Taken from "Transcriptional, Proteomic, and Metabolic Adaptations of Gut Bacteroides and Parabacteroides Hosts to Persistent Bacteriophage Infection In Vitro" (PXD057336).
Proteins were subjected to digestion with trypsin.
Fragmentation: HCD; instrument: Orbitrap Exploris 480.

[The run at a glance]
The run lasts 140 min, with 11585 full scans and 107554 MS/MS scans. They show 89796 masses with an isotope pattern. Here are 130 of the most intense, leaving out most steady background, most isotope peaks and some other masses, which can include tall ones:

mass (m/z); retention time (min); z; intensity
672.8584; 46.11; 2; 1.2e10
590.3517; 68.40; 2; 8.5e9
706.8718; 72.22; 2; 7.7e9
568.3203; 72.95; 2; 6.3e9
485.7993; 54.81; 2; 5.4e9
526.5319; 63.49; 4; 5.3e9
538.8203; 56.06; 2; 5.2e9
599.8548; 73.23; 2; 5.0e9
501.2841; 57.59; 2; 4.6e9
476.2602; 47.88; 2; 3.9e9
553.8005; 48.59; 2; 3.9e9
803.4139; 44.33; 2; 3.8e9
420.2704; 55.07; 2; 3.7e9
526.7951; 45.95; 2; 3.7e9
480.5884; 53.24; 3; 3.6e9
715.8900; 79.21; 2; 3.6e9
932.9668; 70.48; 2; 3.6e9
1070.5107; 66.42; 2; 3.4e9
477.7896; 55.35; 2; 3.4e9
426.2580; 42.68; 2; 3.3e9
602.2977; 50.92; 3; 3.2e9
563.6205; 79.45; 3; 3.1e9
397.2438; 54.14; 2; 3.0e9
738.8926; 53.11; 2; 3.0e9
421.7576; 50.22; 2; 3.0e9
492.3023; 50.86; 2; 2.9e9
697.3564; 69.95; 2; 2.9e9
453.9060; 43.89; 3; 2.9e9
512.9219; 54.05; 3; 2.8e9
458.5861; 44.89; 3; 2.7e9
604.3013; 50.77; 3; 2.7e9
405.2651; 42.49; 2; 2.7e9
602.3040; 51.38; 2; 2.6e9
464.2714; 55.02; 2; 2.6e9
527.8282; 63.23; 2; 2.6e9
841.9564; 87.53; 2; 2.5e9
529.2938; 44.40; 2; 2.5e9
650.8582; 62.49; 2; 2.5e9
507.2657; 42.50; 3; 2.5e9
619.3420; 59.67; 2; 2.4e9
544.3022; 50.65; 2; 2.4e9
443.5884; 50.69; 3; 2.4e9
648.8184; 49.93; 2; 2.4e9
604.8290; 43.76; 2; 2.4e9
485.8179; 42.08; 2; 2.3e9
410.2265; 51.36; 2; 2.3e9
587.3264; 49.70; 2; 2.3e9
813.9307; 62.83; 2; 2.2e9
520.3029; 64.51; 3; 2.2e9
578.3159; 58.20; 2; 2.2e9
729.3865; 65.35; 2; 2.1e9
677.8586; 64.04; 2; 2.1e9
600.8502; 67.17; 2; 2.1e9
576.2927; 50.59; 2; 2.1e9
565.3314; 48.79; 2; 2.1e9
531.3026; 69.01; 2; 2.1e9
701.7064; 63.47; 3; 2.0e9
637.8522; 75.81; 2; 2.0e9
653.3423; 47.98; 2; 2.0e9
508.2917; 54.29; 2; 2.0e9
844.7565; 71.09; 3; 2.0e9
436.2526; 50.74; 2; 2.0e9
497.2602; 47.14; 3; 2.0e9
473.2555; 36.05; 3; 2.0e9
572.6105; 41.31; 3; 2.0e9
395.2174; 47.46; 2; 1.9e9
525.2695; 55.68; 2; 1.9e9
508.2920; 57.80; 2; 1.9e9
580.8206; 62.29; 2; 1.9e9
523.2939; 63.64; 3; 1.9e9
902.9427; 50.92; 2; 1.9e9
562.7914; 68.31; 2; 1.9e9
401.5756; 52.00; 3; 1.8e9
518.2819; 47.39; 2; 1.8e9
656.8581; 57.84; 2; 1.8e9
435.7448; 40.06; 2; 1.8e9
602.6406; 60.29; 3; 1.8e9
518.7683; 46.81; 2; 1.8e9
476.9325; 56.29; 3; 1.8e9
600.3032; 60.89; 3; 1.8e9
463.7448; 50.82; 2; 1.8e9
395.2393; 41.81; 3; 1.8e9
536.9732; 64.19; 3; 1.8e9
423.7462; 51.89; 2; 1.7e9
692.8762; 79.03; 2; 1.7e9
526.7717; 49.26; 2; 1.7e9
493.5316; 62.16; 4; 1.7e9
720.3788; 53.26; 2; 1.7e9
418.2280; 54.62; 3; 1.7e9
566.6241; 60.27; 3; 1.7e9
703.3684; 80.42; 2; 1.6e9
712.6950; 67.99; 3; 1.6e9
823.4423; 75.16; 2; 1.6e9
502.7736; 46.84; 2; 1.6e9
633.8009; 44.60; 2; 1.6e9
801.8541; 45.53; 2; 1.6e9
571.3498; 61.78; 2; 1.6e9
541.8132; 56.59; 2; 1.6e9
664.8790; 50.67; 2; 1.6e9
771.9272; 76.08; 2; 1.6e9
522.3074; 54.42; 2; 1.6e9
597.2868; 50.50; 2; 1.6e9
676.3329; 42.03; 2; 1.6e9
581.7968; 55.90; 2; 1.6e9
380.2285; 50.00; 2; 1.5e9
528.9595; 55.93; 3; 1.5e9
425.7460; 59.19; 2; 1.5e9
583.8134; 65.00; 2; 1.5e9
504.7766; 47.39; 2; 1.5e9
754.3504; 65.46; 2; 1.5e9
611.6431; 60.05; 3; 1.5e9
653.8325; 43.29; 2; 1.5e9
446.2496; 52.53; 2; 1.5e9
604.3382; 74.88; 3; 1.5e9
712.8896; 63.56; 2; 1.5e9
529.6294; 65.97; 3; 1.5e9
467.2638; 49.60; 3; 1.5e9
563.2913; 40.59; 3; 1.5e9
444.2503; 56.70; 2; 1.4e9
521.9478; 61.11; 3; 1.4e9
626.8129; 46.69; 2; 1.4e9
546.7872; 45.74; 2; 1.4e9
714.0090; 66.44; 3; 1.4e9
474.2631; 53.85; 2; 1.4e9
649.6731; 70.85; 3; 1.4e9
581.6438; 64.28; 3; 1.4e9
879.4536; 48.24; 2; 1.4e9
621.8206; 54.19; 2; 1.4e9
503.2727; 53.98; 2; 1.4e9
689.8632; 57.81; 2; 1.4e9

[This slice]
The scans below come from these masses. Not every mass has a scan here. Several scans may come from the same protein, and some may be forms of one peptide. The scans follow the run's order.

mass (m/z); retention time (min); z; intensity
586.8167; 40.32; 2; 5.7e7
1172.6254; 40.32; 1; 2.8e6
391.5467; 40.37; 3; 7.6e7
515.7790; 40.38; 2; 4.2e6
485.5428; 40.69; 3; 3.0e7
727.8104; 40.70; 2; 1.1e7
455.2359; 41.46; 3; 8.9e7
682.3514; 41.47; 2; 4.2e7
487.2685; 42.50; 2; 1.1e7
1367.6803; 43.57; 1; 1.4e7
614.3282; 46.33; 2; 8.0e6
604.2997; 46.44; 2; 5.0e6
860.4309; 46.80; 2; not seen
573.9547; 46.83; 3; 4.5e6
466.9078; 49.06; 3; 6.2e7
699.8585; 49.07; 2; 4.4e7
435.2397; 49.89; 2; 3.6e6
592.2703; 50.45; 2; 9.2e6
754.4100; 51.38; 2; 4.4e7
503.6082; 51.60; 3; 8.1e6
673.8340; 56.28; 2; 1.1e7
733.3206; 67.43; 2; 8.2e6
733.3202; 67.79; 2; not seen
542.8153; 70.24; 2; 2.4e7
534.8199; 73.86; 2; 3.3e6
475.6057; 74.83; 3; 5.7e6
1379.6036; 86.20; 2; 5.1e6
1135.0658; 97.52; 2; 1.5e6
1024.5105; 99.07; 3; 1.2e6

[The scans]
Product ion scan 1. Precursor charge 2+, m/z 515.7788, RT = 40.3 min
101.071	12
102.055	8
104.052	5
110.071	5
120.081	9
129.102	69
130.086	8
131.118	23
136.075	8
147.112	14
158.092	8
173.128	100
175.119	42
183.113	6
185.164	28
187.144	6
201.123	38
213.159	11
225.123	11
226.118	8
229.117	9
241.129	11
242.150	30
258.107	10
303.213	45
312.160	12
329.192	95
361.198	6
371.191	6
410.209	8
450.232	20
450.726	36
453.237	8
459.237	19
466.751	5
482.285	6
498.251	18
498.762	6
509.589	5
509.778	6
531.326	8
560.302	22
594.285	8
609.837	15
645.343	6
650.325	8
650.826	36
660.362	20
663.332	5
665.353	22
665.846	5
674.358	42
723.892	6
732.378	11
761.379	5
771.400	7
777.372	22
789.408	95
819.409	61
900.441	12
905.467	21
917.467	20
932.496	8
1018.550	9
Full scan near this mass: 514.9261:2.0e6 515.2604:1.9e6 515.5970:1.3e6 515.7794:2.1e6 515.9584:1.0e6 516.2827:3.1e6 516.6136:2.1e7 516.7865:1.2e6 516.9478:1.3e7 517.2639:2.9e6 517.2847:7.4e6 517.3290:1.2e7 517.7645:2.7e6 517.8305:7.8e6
Best candidate: IQEELDKR
Match probability: 0.99
Protein: UDP-glucose 6-dehydrogenase (DWX27_05155, A0AAQ0RSR9, Bacteroides intestinalis)
Assigned peaks: imm Q at 101.07, imm E at 102.06, y1-NH3 at 158.09, y1 at 175.12, b2-NH3 at 225.12, b2 at 242.15, y2 at 303.21, b3 at 371.19, y7-H2O^2 at 450.23, y7-NH3^2 at 450.73, y7^2 at 459.24, y4 at 531.33, y5 at 660.36, y6-H2O at 771.40, y6 at 789.41, y7-NH3 at 900.44, y7 at 917.47

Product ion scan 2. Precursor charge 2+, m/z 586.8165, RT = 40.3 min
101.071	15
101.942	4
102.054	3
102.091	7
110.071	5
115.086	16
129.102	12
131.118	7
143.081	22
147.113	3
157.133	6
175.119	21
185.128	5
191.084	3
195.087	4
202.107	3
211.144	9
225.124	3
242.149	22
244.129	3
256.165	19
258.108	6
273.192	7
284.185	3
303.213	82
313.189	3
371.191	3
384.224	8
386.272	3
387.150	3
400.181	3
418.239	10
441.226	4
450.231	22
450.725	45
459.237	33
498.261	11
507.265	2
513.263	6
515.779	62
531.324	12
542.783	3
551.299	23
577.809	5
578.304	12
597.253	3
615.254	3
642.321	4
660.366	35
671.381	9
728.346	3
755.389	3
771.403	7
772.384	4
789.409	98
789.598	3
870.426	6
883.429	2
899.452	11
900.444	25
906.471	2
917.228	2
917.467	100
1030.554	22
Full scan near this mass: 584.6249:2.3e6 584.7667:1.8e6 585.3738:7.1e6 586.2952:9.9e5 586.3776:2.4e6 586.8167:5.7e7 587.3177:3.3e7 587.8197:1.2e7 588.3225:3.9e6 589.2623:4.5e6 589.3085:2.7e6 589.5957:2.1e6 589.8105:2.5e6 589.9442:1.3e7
Compared with scan 1, this peptide measures about 142.08 Da heavier. The peaks in common include scan 1's y1, y2, y4, y5, y6, y7 and y7^2. Shifted by that mass: that scan's b2 to 384.22 (b4 here), b3 to 513.26 (b5 here).
Best candidate: AAIQEELDKR
Match probability: 0.99
Protein: UDP-glucose 6-dehydrogenase (DWX27_05155, A0AAQ0RSR9, Bacteroides intestinalis)
Assigned peaks: imm Q at 101.07, imm E at 102.05, a2 at 115.09, b2 at 143.08, AI-CO internal at 157.13, y1 at 175.12, AI internal at 185.13, IQ internal at 242.15, DK internal at 244.13, b3 at 256.17, QE internal at 258.11, y2 at 303.21, AIQ internal at 313.19, IQE internal at 371.19, b4 at 384.22, QEE internal at 387.15, y3 at 418.24, y7-H2O^2 at 450.23, y7-NH3^2 at 450.73, y7^2 at 459.24, y8-NH3^2 at 507.27, b5 at 513.26, y8^2 at 515.78, y4 at 531.32, y9-NH3^2 at 542.78, y9^2 at 551.30, p-H2O^2 at 577.81, p-NH3^2 at 578.30, y5 at 660.37, b7 at 755.39, y6-H2O at 771.40, y6-NH3 at 772.38, y6 at 789.41, b8 at 870.43, y7-H2O at 899.45, y7-NH3 at 900.44, y7 at 917.47, y8 at 1030.55

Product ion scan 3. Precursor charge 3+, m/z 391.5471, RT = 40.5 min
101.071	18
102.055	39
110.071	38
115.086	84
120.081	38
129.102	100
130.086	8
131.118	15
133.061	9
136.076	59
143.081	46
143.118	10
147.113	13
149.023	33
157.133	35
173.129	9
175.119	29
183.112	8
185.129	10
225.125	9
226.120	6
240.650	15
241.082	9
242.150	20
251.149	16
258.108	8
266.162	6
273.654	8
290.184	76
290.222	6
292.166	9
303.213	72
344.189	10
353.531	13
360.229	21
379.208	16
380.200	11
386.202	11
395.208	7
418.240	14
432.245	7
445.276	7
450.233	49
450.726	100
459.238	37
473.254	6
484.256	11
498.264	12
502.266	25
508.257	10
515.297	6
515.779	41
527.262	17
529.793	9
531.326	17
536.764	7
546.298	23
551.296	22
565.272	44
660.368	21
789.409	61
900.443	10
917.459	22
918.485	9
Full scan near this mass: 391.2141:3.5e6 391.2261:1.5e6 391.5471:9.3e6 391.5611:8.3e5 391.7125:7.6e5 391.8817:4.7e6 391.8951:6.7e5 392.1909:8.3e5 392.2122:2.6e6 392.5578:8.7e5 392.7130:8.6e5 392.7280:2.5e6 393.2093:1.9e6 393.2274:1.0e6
The same neutral mass as scan 2, at another charge and at about the same time. Shared peaks include scan 2's y3, y4, y5, y6, y7, y7^2, y8^2 and y9^2.
Best candidate: AAIQEELDKR
Match probability: 0.99
Protein: UDP-glucose 6-dehydrogenase (DWX27_05155, A0AAQ0RSR9, Bacteroides intestinalis)
Assigned peaks: imm Q at 101.07, imm E at 102.06, a2 at 115.09, b2 at 143.08, AI-CO internal at 157.13, y1 at 175.12, AI internal at 185.13, IQ internal at 242.15, QE internal at 258.11, y4^2 at 266.16, y2 at 303.21, y8^3 at 344.19, y6-H2O^2 at 386.20, y6^2 at 395.21, y3 at 418.24, y7-H2O^2 at 450.23, y7-NH3^2 at 450.73, y7^2 at 459.24, y8^2 at 515.78, y4 at 531.33, y9^2 at 551.30, y5 at 660.37, y6 at 789.41, y7-NH3 at 900.44, y7 at 917.46

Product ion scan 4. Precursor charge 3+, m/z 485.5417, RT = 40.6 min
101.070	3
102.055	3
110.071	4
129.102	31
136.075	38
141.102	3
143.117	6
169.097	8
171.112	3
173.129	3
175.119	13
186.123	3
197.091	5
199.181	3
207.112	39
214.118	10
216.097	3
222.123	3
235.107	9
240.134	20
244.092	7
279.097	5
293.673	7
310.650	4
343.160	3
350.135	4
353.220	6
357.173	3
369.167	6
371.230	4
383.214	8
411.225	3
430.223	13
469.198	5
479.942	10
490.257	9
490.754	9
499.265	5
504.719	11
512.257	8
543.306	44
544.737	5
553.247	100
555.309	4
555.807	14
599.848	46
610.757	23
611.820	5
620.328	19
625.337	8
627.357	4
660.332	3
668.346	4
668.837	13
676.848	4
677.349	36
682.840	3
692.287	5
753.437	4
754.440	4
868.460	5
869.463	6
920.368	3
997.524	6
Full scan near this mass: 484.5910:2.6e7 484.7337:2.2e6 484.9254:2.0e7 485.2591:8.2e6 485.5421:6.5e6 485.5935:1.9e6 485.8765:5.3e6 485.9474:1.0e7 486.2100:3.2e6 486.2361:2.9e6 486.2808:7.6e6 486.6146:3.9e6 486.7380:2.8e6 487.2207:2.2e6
Best candidate: AYDPAAMDEC[Carbamidomethyl]RR
Match probability: 0.99
Protein: UDP-glucose 6-dehydrogenase (DWX27_05155, A0AAQ0RSR9, Bacteroides intestinalis)
Assigned peaks: imm E at 102.06, imm Y at 136.08, y1 at 175.12, a2 at 207.11, b2 at 235.11, PAA internal at 240.13, y4^2 at 310.65, b3 at 350.14, y9^3 at 369.17, y7^2 at 469.20, y8^2 at 504.72, y9-NH3^2 at 544.74, y9^2 at 553.25, y10^2 at 610.76, y11^2 at 692.29, y7-NH3 at 920.37
Probably mixed in: VNELQDKLEAHR [z=3] - b2 at 214.12, b3 at 343.16, y3 at 383.21, y4 at 512.26, y5 at 625.34, y6 at 753.44, y7 at 868.46

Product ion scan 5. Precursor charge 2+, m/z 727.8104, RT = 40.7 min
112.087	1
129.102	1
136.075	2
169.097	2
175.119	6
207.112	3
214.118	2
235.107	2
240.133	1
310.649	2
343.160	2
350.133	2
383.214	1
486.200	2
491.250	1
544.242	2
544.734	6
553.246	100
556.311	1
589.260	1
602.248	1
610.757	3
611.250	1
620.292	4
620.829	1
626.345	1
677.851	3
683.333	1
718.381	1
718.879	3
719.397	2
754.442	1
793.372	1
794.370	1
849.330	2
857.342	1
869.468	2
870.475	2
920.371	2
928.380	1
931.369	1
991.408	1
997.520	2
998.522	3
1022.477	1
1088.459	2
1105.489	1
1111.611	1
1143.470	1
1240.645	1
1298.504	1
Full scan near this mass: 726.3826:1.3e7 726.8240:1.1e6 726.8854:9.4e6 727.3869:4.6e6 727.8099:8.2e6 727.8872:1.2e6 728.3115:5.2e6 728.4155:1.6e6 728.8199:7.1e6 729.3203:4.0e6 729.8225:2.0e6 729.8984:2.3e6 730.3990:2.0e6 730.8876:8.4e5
The same neutral mass as scan 4, in a different charge state and at about the same time. Recurring here: scan 4's b2, b3, y1, y9^2 and y10^2.
Best candidate: AYDPAAMDEC[Carbamidomethyl]RR
Match probability: 0.99
Protein: UDP-glucose 6-dehydrogenase (DWX27_05155, A0AAQ0RSR9, Bacteroides intestinalis)
Assigned peaks: imm R-NH3 at 112.09, imm Y at 136.08, PA internal at 169.10, y1 at 175.12, a2 at 207.11, b2 at 235.11, PAA internal at 240.13, b3 at 350.13, PAAMD internal at 486.20, y3 at 491.25, y9-H2O^2 at 544.24, y9-NH3^2 at 544.73, y9^2 at 553.25, b6 at 589.26, y10-NH3^2 at 602.25, y10^2 at 610.76, y4 at 620.29, y6-NH3 at 849.33, y7-NH3 at 920.37, y8-NH3 at 991.41, y9-NH3 at 1088.46, y9 at 1105.49

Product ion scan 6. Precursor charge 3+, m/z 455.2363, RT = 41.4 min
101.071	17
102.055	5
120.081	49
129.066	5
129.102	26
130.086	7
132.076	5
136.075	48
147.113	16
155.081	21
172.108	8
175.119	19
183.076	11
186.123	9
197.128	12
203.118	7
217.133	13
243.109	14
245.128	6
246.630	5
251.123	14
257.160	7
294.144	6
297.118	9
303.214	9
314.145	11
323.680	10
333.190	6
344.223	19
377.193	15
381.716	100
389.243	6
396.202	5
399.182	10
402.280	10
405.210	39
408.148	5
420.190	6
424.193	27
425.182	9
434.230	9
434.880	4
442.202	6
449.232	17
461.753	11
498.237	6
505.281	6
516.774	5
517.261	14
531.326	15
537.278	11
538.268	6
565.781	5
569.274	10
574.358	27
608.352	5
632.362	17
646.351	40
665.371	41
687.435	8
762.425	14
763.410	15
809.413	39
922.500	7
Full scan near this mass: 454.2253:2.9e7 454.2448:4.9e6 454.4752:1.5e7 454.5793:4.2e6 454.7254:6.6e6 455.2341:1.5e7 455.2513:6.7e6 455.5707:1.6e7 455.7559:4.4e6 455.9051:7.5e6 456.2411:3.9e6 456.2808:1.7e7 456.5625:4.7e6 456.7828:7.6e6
Best candidate: QANQIYDEVKR
Match probability: 0.99
Protein: Sporulation initiation inhibitor protein Soj (soj_3, A0A6N2W4A8, Bacteroides intestinalis)
Assigned peaks: a1 at 101.07, imm E at 102.06, imm Y at 136.08, a2 at 172.11, y1 at 175.12, b2-NH3 at 183.08, NQ internal at 243.11, y4-H2O^2 at 257.16, b3-NH3 at 297.12, y2 at 303.21, b3 at 314.15, y5^2 at 323.68, y6-H2O^2 at 396.20, y3 at 402.28, y6^2 at 405.21, b4-H2O at 424.19, b4-NH3 at 425.18, b4 at 442.20, p-H2O^3 at 449.23, y7^2 at 461.75, y8-H2O^2 at 516.77, y4 at 531.33, b5-H2O at 537.28, b5-NH3 at 538.27, y5 at 646.35, y6 at 809.41, y7 at 922.50

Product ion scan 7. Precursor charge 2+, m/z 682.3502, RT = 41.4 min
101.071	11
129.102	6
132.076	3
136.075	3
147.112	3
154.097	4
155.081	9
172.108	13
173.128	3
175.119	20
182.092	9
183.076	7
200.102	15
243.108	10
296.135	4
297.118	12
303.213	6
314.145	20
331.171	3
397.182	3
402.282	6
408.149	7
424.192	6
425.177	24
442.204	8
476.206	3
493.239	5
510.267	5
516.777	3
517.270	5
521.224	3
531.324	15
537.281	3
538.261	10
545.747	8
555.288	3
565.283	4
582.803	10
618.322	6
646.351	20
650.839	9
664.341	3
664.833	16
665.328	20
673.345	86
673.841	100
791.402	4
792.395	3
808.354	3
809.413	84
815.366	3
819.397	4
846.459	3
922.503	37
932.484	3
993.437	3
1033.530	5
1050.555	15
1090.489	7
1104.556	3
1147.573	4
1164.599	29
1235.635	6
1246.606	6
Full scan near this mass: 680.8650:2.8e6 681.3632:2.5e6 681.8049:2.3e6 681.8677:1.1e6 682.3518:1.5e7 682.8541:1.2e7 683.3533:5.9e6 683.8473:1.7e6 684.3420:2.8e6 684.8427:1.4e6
Same neutral mass as scan 6, at another charge and at about the same time. Shared peaks include scan 6's b4, y1, y2, y3, y4, y5, y6 and y7.
Best candidate: QANQIYDEVKR
Match probability: 0.99
Protein: Sporulation initiation inhibitor protein Soj (soj_3, A0A6N2W4A8, Bacteroides intestinalis)
Assigned peaks: a1 at 101.07, imm Y at 136.08, a2 at 172.11, y1 at 175.12, b2-H2O at 182.09, b2-NH3 at 183.08, b2 at 200.10, NQ internal at 243.11, b3-H2O at 296.14, b3-NH3 at 297.12, y2 at 303.21, b3 at 314.15, y3 at 402.28, b4-H2O at 424.19, b4-NH3 at 425.18, b4 at 442.20, y8-H2O^2 at 516.78, y8-NH3^2 at 517.27, IYDE internal at 521.22, y4 at 531.32, b5-H2O at 537.28, b5-NH3 at 538.26, b5 at 555.29, y9^2 at 582.80, y10^2 at 618.32, y5 at 646.35, p-H2O^2 at 673.35, p-NH3^2 at 673.84, y6-H2O at 791.40, y6-NH3 at 792.40, y6 at 809.41, b7-H2O at 815.37, y7 at 922.50, y8-NH3 at 1033.53, y8 at 1050.56, y9-NH3 at 1147.57, y9 at 1164.60, y10 at 1235.64

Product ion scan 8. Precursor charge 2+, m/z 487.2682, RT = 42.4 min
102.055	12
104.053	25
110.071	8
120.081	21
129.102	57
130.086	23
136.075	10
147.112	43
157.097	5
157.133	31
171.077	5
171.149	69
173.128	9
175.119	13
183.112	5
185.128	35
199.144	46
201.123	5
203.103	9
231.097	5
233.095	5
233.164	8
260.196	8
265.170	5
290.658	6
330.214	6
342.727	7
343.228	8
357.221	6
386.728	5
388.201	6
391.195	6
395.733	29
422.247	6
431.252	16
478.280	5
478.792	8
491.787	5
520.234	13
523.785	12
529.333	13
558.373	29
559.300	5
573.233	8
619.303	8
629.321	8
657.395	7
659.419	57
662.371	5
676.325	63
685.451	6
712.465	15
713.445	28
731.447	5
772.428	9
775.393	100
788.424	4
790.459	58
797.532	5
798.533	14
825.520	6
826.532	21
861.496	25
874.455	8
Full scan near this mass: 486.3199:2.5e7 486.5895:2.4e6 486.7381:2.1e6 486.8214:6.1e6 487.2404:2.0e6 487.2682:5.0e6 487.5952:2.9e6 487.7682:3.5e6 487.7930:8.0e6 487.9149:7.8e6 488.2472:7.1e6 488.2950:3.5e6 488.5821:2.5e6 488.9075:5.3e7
Best candidate: VVVGVESER
Match probability: 0.99
Protein: UDP-glucose 6-dehydrogenase (DWX27_05155, A0AAQ0RSR9, Bacteroides intestinalis)
Assigned peaks: imm E at 102.06, a2 at 171.15, y1 at 175.12, b2 at 199.14, y7^2 at 388.20, y3 at 391.20, y4 at 520.23, y5 at 619.30, y6 at 676.33, y7 at 775.39, y8 at 874.46
Probably mixed in: LAMTAAIRK [z=2] - y1 at 147.11, b2 at 185.13, y5 at 558.37, y6 at 659.42, y7 at 790.46, y8 at 861.50

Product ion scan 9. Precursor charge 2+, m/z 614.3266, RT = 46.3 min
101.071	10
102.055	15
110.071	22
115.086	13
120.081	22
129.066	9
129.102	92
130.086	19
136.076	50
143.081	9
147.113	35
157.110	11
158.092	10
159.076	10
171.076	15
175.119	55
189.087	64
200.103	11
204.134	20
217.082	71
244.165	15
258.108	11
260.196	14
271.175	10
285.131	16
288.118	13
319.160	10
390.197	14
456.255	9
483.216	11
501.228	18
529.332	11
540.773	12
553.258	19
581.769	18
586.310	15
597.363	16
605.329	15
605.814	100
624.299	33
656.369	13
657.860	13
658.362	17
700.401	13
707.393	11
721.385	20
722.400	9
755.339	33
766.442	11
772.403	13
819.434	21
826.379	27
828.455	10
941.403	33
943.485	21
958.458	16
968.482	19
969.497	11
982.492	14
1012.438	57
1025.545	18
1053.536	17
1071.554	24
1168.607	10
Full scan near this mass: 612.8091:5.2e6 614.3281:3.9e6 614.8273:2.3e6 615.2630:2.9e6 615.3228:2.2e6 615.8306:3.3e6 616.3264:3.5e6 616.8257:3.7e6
Best candidate: RIGESIYYAR
Match probability: 0.99
Protein: UDP-glucose 6-dehydrogenase (DWX27_05155, A0AAQ0RSR9, Bacteroides intestinalis)
Assigned peaks: imm E at 102.06, imm Y at 136.08, y1-H2O at 157.11, y1-NH3 at 158.09, y1 at 175.12, b4 at 456.26, p-H2O^2 at 605.33, p-NH3^2 at 605.81, b6 at 656.37, y6 at 772.40, b7 at 819.43, y8 at 958.46, b8 at 982.49, a9 at 1025.55, b9 at 1053.54, y9 at 1071.55
Probably mixed in: SEADAMAYADGK [z=2] - y1 at 147.11, y2 at 204.13, b2 at 217.08, b3 at 288.12, y3 at 319.16, y4 at 390.20, y5 at 553.26, y6 at 624.30, y7 at 755.34, y8 at 826.38, y9 at 941.40, y10 at 1012.44

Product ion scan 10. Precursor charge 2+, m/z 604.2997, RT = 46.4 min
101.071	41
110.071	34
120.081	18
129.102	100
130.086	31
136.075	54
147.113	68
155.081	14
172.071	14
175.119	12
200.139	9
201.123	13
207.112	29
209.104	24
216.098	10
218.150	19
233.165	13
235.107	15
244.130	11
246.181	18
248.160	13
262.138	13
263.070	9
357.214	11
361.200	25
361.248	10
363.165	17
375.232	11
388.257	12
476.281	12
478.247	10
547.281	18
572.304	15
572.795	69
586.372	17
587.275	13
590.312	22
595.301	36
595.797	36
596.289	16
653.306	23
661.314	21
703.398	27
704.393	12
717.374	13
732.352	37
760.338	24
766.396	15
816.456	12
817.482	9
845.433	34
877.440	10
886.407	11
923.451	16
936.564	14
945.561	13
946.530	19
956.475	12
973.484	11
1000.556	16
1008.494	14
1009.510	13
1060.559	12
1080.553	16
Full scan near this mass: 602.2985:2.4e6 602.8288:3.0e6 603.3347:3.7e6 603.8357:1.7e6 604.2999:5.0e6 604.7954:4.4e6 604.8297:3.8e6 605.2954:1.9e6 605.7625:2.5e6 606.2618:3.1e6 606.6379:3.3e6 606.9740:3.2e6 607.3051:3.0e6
Against scan 7, this peptide measures about 156.10 Da lighter. Shifted by that mass: that scan's y2 to 147.11 (y1 here), y3 to 246.18 (y2 here), y6 to 653.31 (y5 here), y7 to 766.40 (y6 here), y9 to 1008.49 (y8 here).
Best candidate: QANQIYDEVK
Match probability: 0.99
Protein: Sporulation initiation inhibitor protein Soj (soj_3, A0A6N2W4A8, Bacteroides intestinalis)
Assigned peaks: a1 at 101.07, y1-H2O at 129.10, y1-NH3 at 130.09, imm Y at 136.08, y1 at 147.11, y2 at 246.18, y3-H2O at 357.21, p-H2O^2 at 595.30, p-H2O^2 13C at 595.80, y5 at 653.31, y6 at 766.40, y7-NH3 at 877.44, y8 at 1008.49

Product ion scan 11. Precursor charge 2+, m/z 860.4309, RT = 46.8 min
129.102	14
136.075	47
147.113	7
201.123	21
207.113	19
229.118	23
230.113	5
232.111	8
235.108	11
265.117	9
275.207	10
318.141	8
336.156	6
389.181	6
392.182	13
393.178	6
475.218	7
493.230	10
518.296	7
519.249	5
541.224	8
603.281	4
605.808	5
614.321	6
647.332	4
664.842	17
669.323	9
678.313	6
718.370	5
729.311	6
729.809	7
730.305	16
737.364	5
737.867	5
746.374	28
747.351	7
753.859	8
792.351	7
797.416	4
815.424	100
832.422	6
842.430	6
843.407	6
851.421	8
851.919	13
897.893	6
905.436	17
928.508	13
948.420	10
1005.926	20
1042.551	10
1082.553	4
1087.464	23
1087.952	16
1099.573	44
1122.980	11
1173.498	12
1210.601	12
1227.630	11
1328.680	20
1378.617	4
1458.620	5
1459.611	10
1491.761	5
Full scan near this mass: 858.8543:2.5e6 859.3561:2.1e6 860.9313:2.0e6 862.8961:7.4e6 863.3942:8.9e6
Best candidate: DIYTQGNIPAEQDKK
Match probability: 0.99
Protein: Hydrolase (BILFYP9_01717, A0A6N2TSP2, Bacteroides intestinalis)
Assigned peaks: y1-H2O at 129.10, imm Y at 136.08, y1 at 147.11, a2 at 201.12, b2 at 229.12, TQ internal at 230.11, YT internal at 265.12, y2 at 275.21, b3 at 392.18, YTQ internal at 393.18, b4-H2O at 475.22, b4 at 493.23, y4 at 518.30, PAEQD internal at 541.22, b5-H2O at 603.28, y11-NH3^2 at 605.81, y11^2 at 614.32, y5 at 647.33, y12^2 at 664.84, PAEQDK internal at 669.32, b6 at 678.31, y6 at 718.37, y13-H2O^2 at 737.36, y13-NH3^2 at 737.87, y13^2 at 746.37, b7 at 792.35, y7-H2O at 797.42, y7 at 815.42, p-H2O^2 at 851.42, p-NH3^2 at 851.92, b8 at 905.44, y8 at 928.51, y9 at 1042.55, y10-NH3 at 1082.55, y10 at 1099.57, y11-NH3 at 1210.60, y11 at 1227.63, y12 at 1328.68

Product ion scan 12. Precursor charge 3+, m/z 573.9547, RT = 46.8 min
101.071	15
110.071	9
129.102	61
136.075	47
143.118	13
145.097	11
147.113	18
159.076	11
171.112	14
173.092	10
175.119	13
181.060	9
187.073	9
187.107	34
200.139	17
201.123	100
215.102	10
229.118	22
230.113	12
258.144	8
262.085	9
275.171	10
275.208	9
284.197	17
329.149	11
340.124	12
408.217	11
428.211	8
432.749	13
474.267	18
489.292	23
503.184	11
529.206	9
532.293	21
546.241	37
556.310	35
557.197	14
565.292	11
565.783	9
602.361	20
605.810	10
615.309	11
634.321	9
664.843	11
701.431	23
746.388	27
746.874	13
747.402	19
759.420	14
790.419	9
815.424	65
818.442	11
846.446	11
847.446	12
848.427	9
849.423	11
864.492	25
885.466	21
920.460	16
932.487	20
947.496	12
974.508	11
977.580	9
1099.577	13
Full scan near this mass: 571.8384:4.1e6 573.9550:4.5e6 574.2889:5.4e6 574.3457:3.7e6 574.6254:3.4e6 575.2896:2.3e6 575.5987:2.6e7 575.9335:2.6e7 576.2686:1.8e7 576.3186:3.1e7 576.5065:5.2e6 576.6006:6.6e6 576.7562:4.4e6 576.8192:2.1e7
The same neutral mass as scan 11, in a different charge state and at about the same time. The peaks in common include scan 11's b2, y1, y2, y7, y10 and y12^2.
Best candidate: DIYTQGNIPAEQDKK
Match probability: 0.90
Protein: Hydrolase (BILFYP9_01717, A0A6N2TSP2, Bacteroides intestinalis)
Assigned peaks: imm Q at 101.07, y1-H2O at 129.10, imm Y at 136.08, y1 at 147.11, y3-NH3^2 at 187.11, a2 at 201.12, b2 at 229.12, y2 at 275.21, y7^2 at 408.22, y11-NH3^2 at 605.81, y12^2 at 664.84, y7 at 815.42, y10 at 1099.58
Probably mixed in: GILYVKPTTR [z=2] - b2 at 171.11, y1 at 175.12, b3 at 284.20, y4 at 474.27, y5 at 602.36, y6 at 701.43, y7 at 864.49, y8 at 977.58

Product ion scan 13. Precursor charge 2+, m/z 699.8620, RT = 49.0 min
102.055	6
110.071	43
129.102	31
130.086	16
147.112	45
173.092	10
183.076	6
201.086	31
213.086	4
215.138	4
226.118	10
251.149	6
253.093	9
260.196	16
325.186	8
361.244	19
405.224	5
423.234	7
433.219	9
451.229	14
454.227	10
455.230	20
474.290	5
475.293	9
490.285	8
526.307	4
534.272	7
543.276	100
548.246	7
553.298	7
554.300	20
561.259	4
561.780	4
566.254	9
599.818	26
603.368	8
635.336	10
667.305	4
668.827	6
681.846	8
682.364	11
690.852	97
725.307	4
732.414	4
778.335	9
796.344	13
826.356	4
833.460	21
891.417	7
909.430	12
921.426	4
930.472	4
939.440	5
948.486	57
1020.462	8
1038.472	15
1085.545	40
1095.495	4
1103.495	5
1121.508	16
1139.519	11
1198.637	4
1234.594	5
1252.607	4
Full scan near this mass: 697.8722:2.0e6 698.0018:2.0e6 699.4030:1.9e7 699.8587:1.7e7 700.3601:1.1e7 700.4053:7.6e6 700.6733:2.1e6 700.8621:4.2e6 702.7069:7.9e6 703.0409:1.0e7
Best candidate: EAIHDTEIETLK
Match probability: 0.99
Protein: Sporulation initiation inhibitor protein Soj (soj_3, A0A6N2W4A8, Bacteroides intestinalis)
Assigned peaks: a1 at 102.06, imm H at 110.07, y1-H2O at 129.10, y1-NH3 at 130.09, y1 at 147.11, a2 at 173.09, b2-H2O at 183.08, b2 at 201.09, TL internal at 215.14, IH internal at 251.15, HD internal at 253.09, y2 at 260.20, y3 at 361.24, a4 at 423.23, b4-H2O at 433.22, b4 at 451.23, y4 at 490.29, y9-H2O^2 at 534.27, y9^2 at 543.28, b5-H2O at 548.25, b10-H2O^2 at 561.26, b5 at 566.25, y10^2 at 599.82, y5 at 603.37, y11^2 at 635.34, b6 at 667.31, p-H2O^2 at 690.85, y6 at 732.41, b7-H2O at 778.34, b7 at 796.34, y7 at 833.46, b8-H2O at 891.42, b8 at 909.43, y8-H2O at 930.47, y8 at 948.49, b9-H2O at 1020.46, b9 at 1038.47, y9 at 1085.55, b10-H2O at 1121.51, b10 at 1139.52, y10 at 1198.64, b11-H2O at 1234.59, b11 at 1252.61

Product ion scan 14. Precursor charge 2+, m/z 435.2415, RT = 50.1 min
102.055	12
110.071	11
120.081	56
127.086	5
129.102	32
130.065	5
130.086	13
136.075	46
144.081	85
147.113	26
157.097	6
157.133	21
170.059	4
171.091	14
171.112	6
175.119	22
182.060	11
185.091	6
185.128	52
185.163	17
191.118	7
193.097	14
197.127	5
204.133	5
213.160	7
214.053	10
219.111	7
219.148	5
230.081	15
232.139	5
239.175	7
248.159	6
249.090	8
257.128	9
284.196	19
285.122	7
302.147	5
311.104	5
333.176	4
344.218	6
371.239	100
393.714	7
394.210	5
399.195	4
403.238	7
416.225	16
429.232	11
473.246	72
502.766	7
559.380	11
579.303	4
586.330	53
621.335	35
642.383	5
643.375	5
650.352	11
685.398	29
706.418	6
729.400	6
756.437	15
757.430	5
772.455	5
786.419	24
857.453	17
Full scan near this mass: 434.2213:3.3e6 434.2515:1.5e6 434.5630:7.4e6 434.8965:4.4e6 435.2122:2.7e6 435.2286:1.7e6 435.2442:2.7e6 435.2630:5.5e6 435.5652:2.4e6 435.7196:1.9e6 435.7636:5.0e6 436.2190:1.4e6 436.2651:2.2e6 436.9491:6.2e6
Best candidate: YM[Oxidation]LVVTK
Match probability: 0.90
Protein: UDP-glucose 6-dehydrogenase (DWX27_05155, A0AAQ0RSR9, Bacteroides intestinalis)
Assigned peaks: y1-H2O at 129.10, y1-NH3 at 130.09, imm Y at 136.08, y1 at 147.11, y2 at 248.16, b2 at 311.10, y5 at 559.38, y6 at 706.42

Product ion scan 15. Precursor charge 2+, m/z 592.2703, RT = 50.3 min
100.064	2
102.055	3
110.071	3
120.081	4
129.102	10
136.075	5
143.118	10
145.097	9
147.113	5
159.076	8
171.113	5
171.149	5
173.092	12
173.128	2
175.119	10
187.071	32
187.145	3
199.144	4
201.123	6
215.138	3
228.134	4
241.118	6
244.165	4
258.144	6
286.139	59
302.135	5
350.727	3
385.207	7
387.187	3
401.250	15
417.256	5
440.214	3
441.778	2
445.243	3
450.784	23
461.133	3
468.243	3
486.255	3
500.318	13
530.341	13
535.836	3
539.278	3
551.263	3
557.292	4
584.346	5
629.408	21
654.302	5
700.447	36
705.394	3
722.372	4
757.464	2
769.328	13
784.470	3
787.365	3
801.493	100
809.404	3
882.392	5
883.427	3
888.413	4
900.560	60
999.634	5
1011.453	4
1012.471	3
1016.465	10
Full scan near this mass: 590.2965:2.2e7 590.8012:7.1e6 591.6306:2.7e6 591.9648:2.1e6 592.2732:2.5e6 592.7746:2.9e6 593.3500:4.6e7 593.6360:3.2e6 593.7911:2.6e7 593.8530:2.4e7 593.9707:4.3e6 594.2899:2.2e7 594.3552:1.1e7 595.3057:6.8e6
Best candidate: TAELN[Deamidated]GYQMR
Match probability: 0.55
Protein: UDP-glucose 6-dehydrogenase (DWX27_05155, A0AAQ0RSR9, Bacteroides intestinalis), if the peptide is right
Assigned peaks: imm E at 102.06, imm Y at 136.08, a2 at 145.10, b2 at 173.09, y1 at 175.12, b3 at 302.14, y5 at 654.30, y6 at 769.33, y8 at 1011.45

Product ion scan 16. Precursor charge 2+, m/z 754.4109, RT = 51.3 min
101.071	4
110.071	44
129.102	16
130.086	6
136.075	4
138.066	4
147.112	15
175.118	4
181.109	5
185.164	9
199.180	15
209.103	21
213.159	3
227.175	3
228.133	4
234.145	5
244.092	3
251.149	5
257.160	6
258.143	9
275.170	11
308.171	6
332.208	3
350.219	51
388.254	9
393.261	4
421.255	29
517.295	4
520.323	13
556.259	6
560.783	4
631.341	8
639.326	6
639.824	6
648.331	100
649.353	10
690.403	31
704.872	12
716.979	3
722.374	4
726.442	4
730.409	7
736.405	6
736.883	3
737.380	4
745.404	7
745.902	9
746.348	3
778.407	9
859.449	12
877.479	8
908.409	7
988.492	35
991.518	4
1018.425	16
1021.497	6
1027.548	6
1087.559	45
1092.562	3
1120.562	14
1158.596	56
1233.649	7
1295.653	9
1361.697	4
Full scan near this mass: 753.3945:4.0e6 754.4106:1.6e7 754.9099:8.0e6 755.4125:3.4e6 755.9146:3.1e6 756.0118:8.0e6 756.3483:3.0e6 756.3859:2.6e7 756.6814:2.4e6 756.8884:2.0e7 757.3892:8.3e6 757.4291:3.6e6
Best candidate: VLHAVEEVNELQK
Match probability: 0.99
Protein: UDP-glucose 6-dehydrogenase (DWX27_05155, A0AAQ0RSR9, Bacteroides intestinalis)
Assigned peaks: imm Q at 101.07, imm H at 110.07, y1-H2O at 129.10, y1-NH3 at 130.09, y1 at 147.11, HA-CO internal at 181.11, a2 at 185.16, HA internal at 209.10, b2 at 213.16, NE internal at 244.09, LH internal at 251.15, y2-H2O at 257.16, y2-NH3 at 258.14, y2 at 275.17, HAV internal at 308.17, b3-H2O at 332.21, b3 at 350.22, y3 at 388.25, a4 at 393.26, b4 at 421.26, y4 at 517.30, b5 at 520.32, b10^2 at 560.78, y5 at 631.34, y11-H2O^2 at 639.33, y11-NH3^2 at 639.82, y11^2 at 648.33, y12^2 at 704.87, y6 at 730.41, p-H2O^2 at 745.40, p-H2O^2 13C at 745.90, b7 at 778.41, y7 at 859.45, b8 at 877.48, y8 at 988.49, b9 at 991.52, y9 at 1087.56, a10 at 1092.56, b10 at 1120.56, y10 at 1158.60, b11 at 1233.65, y11 at 1295.65, b12 at 1361.70

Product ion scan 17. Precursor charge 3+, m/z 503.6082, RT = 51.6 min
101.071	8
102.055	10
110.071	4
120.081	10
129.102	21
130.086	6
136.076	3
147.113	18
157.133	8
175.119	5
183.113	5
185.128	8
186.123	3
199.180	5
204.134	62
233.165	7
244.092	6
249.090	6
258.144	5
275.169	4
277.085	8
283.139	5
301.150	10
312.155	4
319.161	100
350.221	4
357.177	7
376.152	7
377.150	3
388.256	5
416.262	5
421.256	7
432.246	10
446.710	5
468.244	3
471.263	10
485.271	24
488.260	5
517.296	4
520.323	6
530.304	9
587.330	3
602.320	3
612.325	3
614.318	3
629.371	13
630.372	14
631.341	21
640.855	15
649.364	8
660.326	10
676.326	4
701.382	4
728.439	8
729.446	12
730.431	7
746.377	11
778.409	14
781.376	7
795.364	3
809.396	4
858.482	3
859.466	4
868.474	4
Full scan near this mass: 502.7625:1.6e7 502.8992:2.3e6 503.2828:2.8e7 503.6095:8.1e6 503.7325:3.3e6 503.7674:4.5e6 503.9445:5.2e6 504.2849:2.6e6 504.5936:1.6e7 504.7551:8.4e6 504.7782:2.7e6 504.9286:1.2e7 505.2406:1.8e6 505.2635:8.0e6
Best candidate: VLHAVEEVNELQK as its M+1 isotope
Match probability: 0.99
Protein: UDP-glucose 6-dehydrogenase (DWX27_05155, A0AAQ0RSR9, Bacteroides intestinalis)
Assigned peaks: imm Q at 101.07, imm E at 102.06, imm H at 110.07, y1-H2O at 129.10, y1-NH3 at 130.09, y1 at 147.11, y2-NH3 at 258.14, y2 at 275.17, b3 at 350.22, y3 at 388.26, b4 at 421.26, y4 at 517.30, b5 at 520.32, y5-NH3 at 614.32, y5 at 631.34, b6 at 649.36, b7 at 778.41, y7 at 859.47

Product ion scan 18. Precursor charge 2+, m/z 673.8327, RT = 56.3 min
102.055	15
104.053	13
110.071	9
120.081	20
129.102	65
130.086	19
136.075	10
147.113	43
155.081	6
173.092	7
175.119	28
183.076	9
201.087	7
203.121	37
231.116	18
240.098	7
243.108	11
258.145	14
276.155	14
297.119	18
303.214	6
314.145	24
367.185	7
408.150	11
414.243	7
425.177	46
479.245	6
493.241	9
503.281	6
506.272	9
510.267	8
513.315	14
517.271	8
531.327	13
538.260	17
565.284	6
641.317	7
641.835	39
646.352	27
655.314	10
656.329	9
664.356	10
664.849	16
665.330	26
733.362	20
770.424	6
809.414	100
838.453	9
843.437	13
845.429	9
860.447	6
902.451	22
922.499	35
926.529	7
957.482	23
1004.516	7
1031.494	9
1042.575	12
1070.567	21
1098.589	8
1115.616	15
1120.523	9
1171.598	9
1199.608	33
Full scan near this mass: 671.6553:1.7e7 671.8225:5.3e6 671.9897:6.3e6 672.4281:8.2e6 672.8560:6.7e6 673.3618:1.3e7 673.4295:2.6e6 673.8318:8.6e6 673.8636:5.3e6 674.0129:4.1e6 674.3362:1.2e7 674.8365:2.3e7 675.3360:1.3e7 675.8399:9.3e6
Compared with scan 7, the neutral mass is about 17.03 Da lighter. Shared peaks include that scan's y1, y2, y4, y5, y6 and y7. Shifted by that mass: scan 7's b3 to 297.12, b4 to 425.18, b5 to 538.26.
Best candidate: [Gln->pyro-Glu]-QANQIYDEVKR
Match probability: 0.90
Protein: Sporulation initiation inhibitor protein Soj (soj_3, A0A6N2W4A8, Bacteroides intestinalis)
Assigned peaks: imm E at 102.06, imm Y at 136.08, a2 at 155.08, y1 at 175.12, b2 at 183.08, b3 at 297.12, y2 at 303.21, ANQ internal at 314.15, b4-NH3 at 408.15, b4 at 425.18, a5 at 510.27, y4-H2O at 513.32, y8-NH3^2 at 517.27, y4 at 531.33, b5 at 538.26, y5 at 646.35, p-NH3^2 at 665.33, y6 at 809.41, y7 at 922.50
Probably mixed in: MVVDRLENLEK [z=2] - y1 at 147.11, b2 at 231.12, y2 at 276.16, y4 at 503.28, b7 at 843.44, b8 at 957.48, b9 at 1070.57, b10 at 1199.61

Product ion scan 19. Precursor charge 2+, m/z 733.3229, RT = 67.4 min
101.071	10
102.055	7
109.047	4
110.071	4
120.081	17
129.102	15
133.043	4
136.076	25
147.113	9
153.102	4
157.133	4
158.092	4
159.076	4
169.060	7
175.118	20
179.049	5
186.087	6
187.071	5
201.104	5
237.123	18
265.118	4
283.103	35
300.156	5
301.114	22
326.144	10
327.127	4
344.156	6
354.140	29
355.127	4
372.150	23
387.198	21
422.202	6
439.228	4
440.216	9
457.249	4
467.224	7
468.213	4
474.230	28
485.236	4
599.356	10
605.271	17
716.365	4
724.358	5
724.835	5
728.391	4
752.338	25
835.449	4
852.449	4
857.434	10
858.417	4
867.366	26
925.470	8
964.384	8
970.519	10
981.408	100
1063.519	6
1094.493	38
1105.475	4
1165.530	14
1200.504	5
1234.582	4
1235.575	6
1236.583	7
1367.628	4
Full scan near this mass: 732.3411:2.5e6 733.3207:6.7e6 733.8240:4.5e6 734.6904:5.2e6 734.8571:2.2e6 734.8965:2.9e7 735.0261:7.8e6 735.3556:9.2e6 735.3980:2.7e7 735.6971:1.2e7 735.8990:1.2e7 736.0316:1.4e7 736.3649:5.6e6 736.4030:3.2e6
Best candidate: EGNAINDFMSPDR
Match probability: 0.99
Protein: UDP-glucose 6-dehydrogenase (DWX27_05155, A0AAQ0RSR9, Bacteroides intestinalis)
Assigned peaks: a1 at 102.06, imm F at 120.08, y1-NH3 at 158.09, a2 at 159.08, b2-H2O at 169.06, y1 at 175.12, NA internal at 186.09, b2 at 187.07, b3-H2O at 283.10, b3 at 301.11, a4 at 344.16, b4-H2O at 354.14, b4-NH3 at 355.13, b4 at 372.15, y3 at 387.20, b5-H2O at 467.22, b5-NH3 at 468.21, y4 at 474.23, b5 at 485.24, y5 at 605.27, y6 at 752.34, y7 at 867.37, y8-NH3 at 964.38, y8 at 981.41, y9 at 1094.49, y10 at 1165.53

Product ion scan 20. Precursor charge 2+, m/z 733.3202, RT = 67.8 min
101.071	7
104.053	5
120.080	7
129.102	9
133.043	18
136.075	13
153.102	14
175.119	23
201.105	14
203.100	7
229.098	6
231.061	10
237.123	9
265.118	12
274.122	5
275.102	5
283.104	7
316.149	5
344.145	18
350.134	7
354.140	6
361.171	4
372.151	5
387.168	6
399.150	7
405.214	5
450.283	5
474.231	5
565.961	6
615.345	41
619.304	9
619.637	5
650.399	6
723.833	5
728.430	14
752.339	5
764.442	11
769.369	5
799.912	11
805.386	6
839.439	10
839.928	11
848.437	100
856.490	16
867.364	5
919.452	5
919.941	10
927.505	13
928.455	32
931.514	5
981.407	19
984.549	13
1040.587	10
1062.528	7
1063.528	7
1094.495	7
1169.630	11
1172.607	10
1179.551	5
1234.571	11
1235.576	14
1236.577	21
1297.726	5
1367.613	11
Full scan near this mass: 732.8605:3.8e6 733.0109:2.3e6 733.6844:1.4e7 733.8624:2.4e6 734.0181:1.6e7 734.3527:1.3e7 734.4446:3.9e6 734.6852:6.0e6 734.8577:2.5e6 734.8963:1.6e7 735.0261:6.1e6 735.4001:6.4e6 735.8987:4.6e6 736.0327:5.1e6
The same precursor as scan 19 and at about the same time. Recurring here: that scan's b4, y1, y4, y6, y7, y8 and y9.
Best candidate: EGNAINDFMSPDR
Match probability: 0.90
Protein: UDP-glucose 6-dehydrogenase (DWX27_05155, A0AAQ0RSR9, Bacteroides intestinalis)
Assigned peaks: imm M at 104.05, imm F at 120.08, y1 at 175.12, b3-H2O at 283.10, b4-H2O at 354.14, b4 at 372.15, y4 at 474.23, y6 at 752.34, y7 at 867.36, y8 at 981.41, y9 at 1094.50

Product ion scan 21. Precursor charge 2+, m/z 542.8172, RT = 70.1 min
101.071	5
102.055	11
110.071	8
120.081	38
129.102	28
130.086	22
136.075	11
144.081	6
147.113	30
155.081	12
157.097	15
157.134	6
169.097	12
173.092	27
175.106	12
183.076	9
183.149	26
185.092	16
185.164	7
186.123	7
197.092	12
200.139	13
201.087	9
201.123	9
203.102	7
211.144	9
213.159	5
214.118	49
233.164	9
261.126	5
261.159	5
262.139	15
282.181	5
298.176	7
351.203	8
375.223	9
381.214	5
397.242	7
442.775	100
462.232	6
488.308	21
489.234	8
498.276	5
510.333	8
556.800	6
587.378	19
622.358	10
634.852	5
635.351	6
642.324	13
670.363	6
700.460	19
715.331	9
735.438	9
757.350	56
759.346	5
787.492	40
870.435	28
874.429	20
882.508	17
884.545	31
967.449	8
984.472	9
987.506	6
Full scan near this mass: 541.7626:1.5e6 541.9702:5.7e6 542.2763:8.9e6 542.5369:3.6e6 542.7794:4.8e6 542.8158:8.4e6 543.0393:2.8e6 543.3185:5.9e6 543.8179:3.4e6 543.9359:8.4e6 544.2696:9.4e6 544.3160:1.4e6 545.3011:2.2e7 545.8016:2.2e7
Best candidate: EAPSLVLIDK
Match probability: 0.99
Protein: UDP-glucose 6-dehydrogenase (DWX27_05155, A0AAQ0RSR9, Bacteroides intestinalis)
Assigned peaks: a1 at 102.06, y1-H2O at 129.10, y1-NH3 at 130.09, y1 at 147.11, a2 at 173.09, b2-H2O at 183.08, b2 at 201.09, y2 at 262.14, PSL internal at 298.18, y3 at 375.22, PSLV internal at 397.24, y8^2 at 442.78, y4 at 488.31, y5 at 587.38, y6 at 700.46, y7 at 787.49, y8 at 884.55

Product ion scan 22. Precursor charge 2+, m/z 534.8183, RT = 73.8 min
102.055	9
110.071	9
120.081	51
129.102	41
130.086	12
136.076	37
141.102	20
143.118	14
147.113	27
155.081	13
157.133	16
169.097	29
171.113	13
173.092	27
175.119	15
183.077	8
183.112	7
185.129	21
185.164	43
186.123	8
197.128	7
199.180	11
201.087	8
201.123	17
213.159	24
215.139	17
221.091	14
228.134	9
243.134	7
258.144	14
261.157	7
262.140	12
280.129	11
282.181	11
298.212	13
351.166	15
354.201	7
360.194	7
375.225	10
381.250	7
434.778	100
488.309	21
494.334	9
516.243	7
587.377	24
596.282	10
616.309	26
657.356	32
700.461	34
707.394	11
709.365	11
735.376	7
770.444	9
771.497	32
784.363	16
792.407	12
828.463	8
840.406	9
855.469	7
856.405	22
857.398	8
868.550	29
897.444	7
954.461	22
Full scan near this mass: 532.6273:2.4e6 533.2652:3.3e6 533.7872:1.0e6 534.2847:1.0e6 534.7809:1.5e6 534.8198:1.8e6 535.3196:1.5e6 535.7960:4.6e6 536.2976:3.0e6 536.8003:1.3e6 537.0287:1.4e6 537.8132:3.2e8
Best candidate: EAPALVLIDK
Match probability: 0.99
Protein: a variant or close relative of UDP-glucose 6-dehydrogenase (DWX27_05155, A0AAQ0RSR9, Bacteroides intestinalis)
Assigned peaks: a1 at 102.06, y1-H2O at 129.10, y1-NH3 at 130.09, y1 at 147.11, a2 at 173.09, b2-H2O at 183.08, b2 at 201.09, y2 at 262.14, b3-H2O at 280.13, PAL internal at 282.18, b4-H2O at 351.17, y3 at 375.23, PALV internal at 381.25, y8^2 at 434.78, y4 at 488.31, PALVL internal at 494.33, y5 at 587.38, y6 at 700.46, y7 at 771.50, y8 at 868.55

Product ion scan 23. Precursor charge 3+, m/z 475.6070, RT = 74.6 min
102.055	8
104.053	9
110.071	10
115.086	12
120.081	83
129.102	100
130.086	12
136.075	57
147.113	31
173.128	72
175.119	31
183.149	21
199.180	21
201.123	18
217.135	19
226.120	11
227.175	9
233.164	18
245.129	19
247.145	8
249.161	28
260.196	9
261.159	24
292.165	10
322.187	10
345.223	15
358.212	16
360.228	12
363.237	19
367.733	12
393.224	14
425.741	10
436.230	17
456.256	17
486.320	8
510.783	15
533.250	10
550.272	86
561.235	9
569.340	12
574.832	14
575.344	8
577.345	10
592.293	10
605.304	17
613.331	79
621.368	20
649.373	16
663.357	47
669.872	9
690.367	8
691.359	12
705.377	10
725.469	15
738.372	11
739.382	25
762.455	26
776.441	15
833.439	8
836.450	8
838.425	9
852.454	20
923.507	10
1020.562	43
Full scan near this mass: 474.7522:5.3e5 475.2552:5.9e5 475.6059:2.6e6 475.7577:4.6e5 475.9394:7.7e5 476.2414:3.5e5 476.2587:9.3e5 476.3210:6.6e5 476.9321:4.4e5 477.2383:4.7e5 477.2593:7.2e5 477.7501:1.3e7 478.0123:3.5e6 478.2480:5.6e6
Best candidate: LYKPFLLNNFR
Match probability: 0.99
Protein: UDP-glucose 6-dehydrogenase (DWX27_05155, A0AAQ0RSR9, Bacteroides intestinalis)
Assigned peaks: imm F at 120.08, imm Y at 136.08, y1 at 175.12, a2 at 249.16, y2 at 322.19, PFL internal at 358.21, y3 at 436.23, y8^2 at 510.78, y4-NH3 at 533.25, y4 at 550.27, y9^2 at 574.83, b5 at 649.37, y5 at 663.36, b6 at 762.46, y6 at 776.44, y7 at 923.51, y8 at 1020.56

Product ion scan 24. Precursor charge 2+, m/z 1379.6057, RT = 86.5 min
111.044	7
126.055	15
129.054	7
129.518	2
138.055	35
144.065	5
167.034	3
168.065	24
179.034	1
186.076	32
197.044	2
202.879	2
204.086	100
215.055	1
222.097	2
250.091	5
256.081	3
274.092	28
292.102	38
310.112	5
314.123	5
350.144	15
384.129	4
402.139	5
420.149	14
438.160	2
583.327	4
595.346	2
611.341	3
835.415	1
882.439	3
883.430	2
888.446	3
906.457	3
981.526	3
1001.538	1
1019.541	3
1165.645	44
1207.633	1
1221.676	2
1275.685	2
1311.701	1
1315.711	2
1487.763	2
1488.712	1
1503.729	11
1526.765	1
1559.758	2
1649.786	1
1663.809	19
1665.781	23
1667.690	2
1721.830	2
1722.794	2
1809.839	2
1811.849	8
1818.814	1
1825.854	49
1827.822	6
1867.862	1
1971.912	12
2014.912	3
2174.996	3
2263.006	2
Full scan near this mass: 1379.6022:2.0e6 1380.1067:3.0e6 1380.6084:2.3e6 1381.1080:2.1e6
Best candidate: none found

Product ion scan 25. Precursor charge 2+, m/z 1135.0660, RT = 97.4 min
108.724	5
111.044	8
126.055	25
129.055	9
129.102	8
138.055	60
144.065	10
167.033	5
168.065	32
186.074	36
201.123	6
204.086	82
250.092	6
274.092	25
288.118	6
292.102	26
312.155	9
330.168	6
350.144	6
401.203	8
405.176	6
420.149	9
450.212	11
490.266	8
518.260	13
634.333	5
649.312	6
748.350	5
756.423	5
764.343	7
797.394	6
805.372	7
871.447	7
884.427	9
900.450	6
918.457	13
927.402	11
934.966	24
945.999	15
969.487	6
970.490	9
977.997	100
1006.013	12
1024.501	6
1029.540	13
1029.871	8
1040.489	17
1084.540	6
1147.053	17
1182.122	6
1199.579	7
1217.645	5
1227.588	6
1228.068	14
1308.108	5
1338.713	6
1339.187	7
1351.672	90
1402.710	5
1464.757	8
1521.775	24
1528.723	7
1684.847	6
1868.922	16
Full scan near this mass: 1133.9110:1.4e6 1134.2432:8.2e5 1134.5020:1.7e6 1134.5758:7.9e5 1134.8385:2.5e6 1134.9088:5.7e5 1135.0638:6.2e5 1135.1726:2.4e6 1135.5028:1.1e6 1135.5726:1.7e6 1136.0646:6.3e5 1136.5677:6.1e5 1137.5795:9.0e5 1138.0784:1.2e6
Best candidate: LSEAPSYGLPTILYDADSTGAK
Match probability: 0.75
Other contenders: LSEAPSYGIPTILYDADSTGAK (confidence 0.25)
Protein: Sporulation initiation inhibitor protein Soj (soj_3, A0A6N2W4A8, Bacteroides intestinalis)
Assigned peaks for the first candidate: y1-H2O at 129.10, b2 at 201.12, SEA internal at 288.12, b3-H2O at 312.16, b3 at 330.17, b4 at 401.20, PSYG internal at 405.18, PSYGL internal at 518.26, y7 at 649.31, b7 at 748.35, y8 at 764.34, b8 at 805.37, b9-H2O at 900.45, b9 at 918.46, y9 at 927.40, y18^2 at 934.97, y19^2 at 970.49, y10 at 1040.49, y13 at 1351.67, y14 at 1464.76, y15 at 1521.78, y16 at 1684.85, y18 at 1868.92

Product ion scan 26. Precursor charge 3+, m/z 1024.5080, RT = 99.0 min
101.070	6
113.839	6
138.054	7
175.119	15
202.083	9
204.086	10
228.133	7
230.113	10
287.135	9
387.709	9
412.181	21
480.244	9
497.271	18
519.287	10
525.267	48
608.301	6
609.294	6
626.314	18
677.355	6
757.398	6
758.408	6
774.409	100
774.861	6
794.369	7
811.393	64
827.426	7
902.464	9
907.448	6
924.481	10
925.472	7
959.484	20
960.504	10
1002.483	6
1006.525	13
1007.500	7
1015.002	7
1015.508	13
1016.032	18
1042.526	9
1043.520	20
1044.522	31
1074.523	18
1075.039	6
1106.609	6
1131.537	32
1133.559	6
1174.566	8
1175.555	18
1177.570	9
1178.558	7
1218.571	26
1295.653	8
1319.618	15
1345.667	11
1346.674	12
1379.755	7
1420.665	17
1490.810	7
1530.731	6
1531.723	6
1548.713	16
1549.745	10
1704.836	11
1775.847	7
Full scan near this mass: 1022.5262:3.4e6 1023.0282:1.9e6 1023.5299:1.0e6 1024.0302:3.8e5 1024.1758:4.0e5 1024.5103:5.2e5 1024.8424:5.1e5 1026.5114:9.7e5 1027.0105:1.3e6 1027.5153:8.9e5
Best candidate: none found

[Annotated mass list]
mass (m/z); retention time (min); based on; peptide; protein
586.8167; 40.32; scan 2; AAIQEELDKR; UDP-glucose 6-dehydrogenase (A0AAQ0RSR9)
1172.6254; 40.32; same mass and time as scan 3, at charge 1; AAIQEELDKR; UDP-glucose 6-dehydrogenase (A0AAQ0RSR9)
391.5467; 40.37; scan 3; AAIQEELDKR; UDP-glucose 6-dehydrogenase (A0AAQ0RSR9)
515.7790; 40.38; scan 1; IQEELDKR; UDP-glucose 6-dehydrogenase (A0AAQ0RSR9)
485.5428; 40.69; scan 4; AYDPAAMDEC[Carbamidomethyl]RR; UDP-glucose 6-dehydrogenase (A0AAQ0RSR9)
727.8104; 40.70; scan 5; AYDPAAMDEC[Carbamidomethyl]RR; UDP-glucose 6-dehydrogenase (A0AAQ0RSR9)
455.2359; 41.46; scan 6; QANQIYDEVKR; Sporulation initiation inhibitor protein Soj (A0A6N2W4A8)
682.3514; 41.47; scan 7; QANQIYDEVKR; Sporulation initiation inhibitor protein Soj (A0A6N2W4A8)
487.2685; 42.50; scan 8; VVVGVESER; UDP-glucose 6-dehydrogenase (A0AAQ0RSR9)
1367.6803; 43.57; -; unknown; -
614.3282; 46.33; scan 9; RIGESIYYAR; UDP-glucose 6-dehydrogenase (A0AAQ0RSR9)
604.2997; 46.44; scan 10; QANQIYDEVK; Sporulation initiation inhibitor protein Soj (A0A6N2W4A8)
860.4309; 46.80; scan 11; DIYTQGNIPAEQDKK; Hydrolase (A0A6N2TSP2)
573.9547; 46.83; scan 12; DIYTQGNIPAEQDKK; Hydrolase (A0A6N2TSP2)
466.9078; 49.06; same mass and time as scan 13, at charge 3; EAIHDTEIETLK; Sporulation initiation inhibitor protein Soj (A0A6N2W4A8)
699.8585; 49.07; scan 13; EAIHDTEIETLK; Sporulation initiation inhibitor protein Soj (A0A6N2W4A8)
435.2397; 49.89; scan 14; YM[Oxidation]LVVTK; UDP-glucose 6-dehydrogenase (A0AAQ0RSR9)
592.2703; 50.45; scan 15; TAELN[Deamidated]GYQMR (uncertain); UDP-glucose 6-dehydrogenase (A0AAQ0RSR9), if the peptide is right
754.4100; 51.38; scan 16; VLHAVEEVNELQK; UDP-glucose 6-dehydrogenase (A0AAQ0RSR9)
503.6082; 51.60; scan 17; VLHAVEEVNELQK as its M+1 isotope; UDP-glucose 6-dehydrogenase (A0AAQ0RSR9)
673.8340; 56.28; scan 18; [Gln->pyro-Glu]-QANQIYDEVKR; Sporulation initiation inhibitor protein Soj (A0A6N2W4A8)
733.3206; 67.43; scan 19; EGNAINDFMSPDR; UDP-glucose 6-dehydrogenase (A0AAQ0RSR9)
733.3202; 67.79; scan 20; EGNAINDFMSPDR; UDP-glucose 6-dehydrogenase (A0AAQ0RSR9)
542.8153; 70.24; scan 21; EAPSLVLIDK; UDP-glucose 6-dehydrogenase (A0AAQ0RSR9)
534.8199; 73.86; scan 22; EAPALVLIDK; a variant or close relative of UDP-glucose 6-dehydrogenase (A0AAQ0RSR9)
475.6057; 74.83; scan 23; LYKPFLLNNFR; UDP-glucose 6-dehydrogenase (A0AAQ0RSR9)
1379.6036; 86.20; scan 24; unknown; -
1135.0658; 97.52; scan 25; LSEAPSYGLPTILYDADSTGAK (I or L uncertain); Sporulation initiation inhibitor protein Soj (A0A6N2W4A8)
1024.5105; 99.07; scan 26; unknown; -

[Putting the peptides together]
- Scans 1, 2, 3, 4, 5, 8, 9, 14, 16, 17, 19, 20, 21, 22 and 23: 11 peptides of UDP-glucose 6-dehydrogenase (DWX27_05155, A0AAQ0RSR9, Bacteroides intestinalis) or of its close relatives. Scan 15 may belong here too.
- Scans 6, 7, 10, 13, 18 and 25: 4 peptides of Sporulation initiation inhibitor protein Soj (soj_3, A0A6N2W4A8, Bacteroides intestinalis). These scans cover residues 72-83, 192-202 and 219-240 of its 254 residues.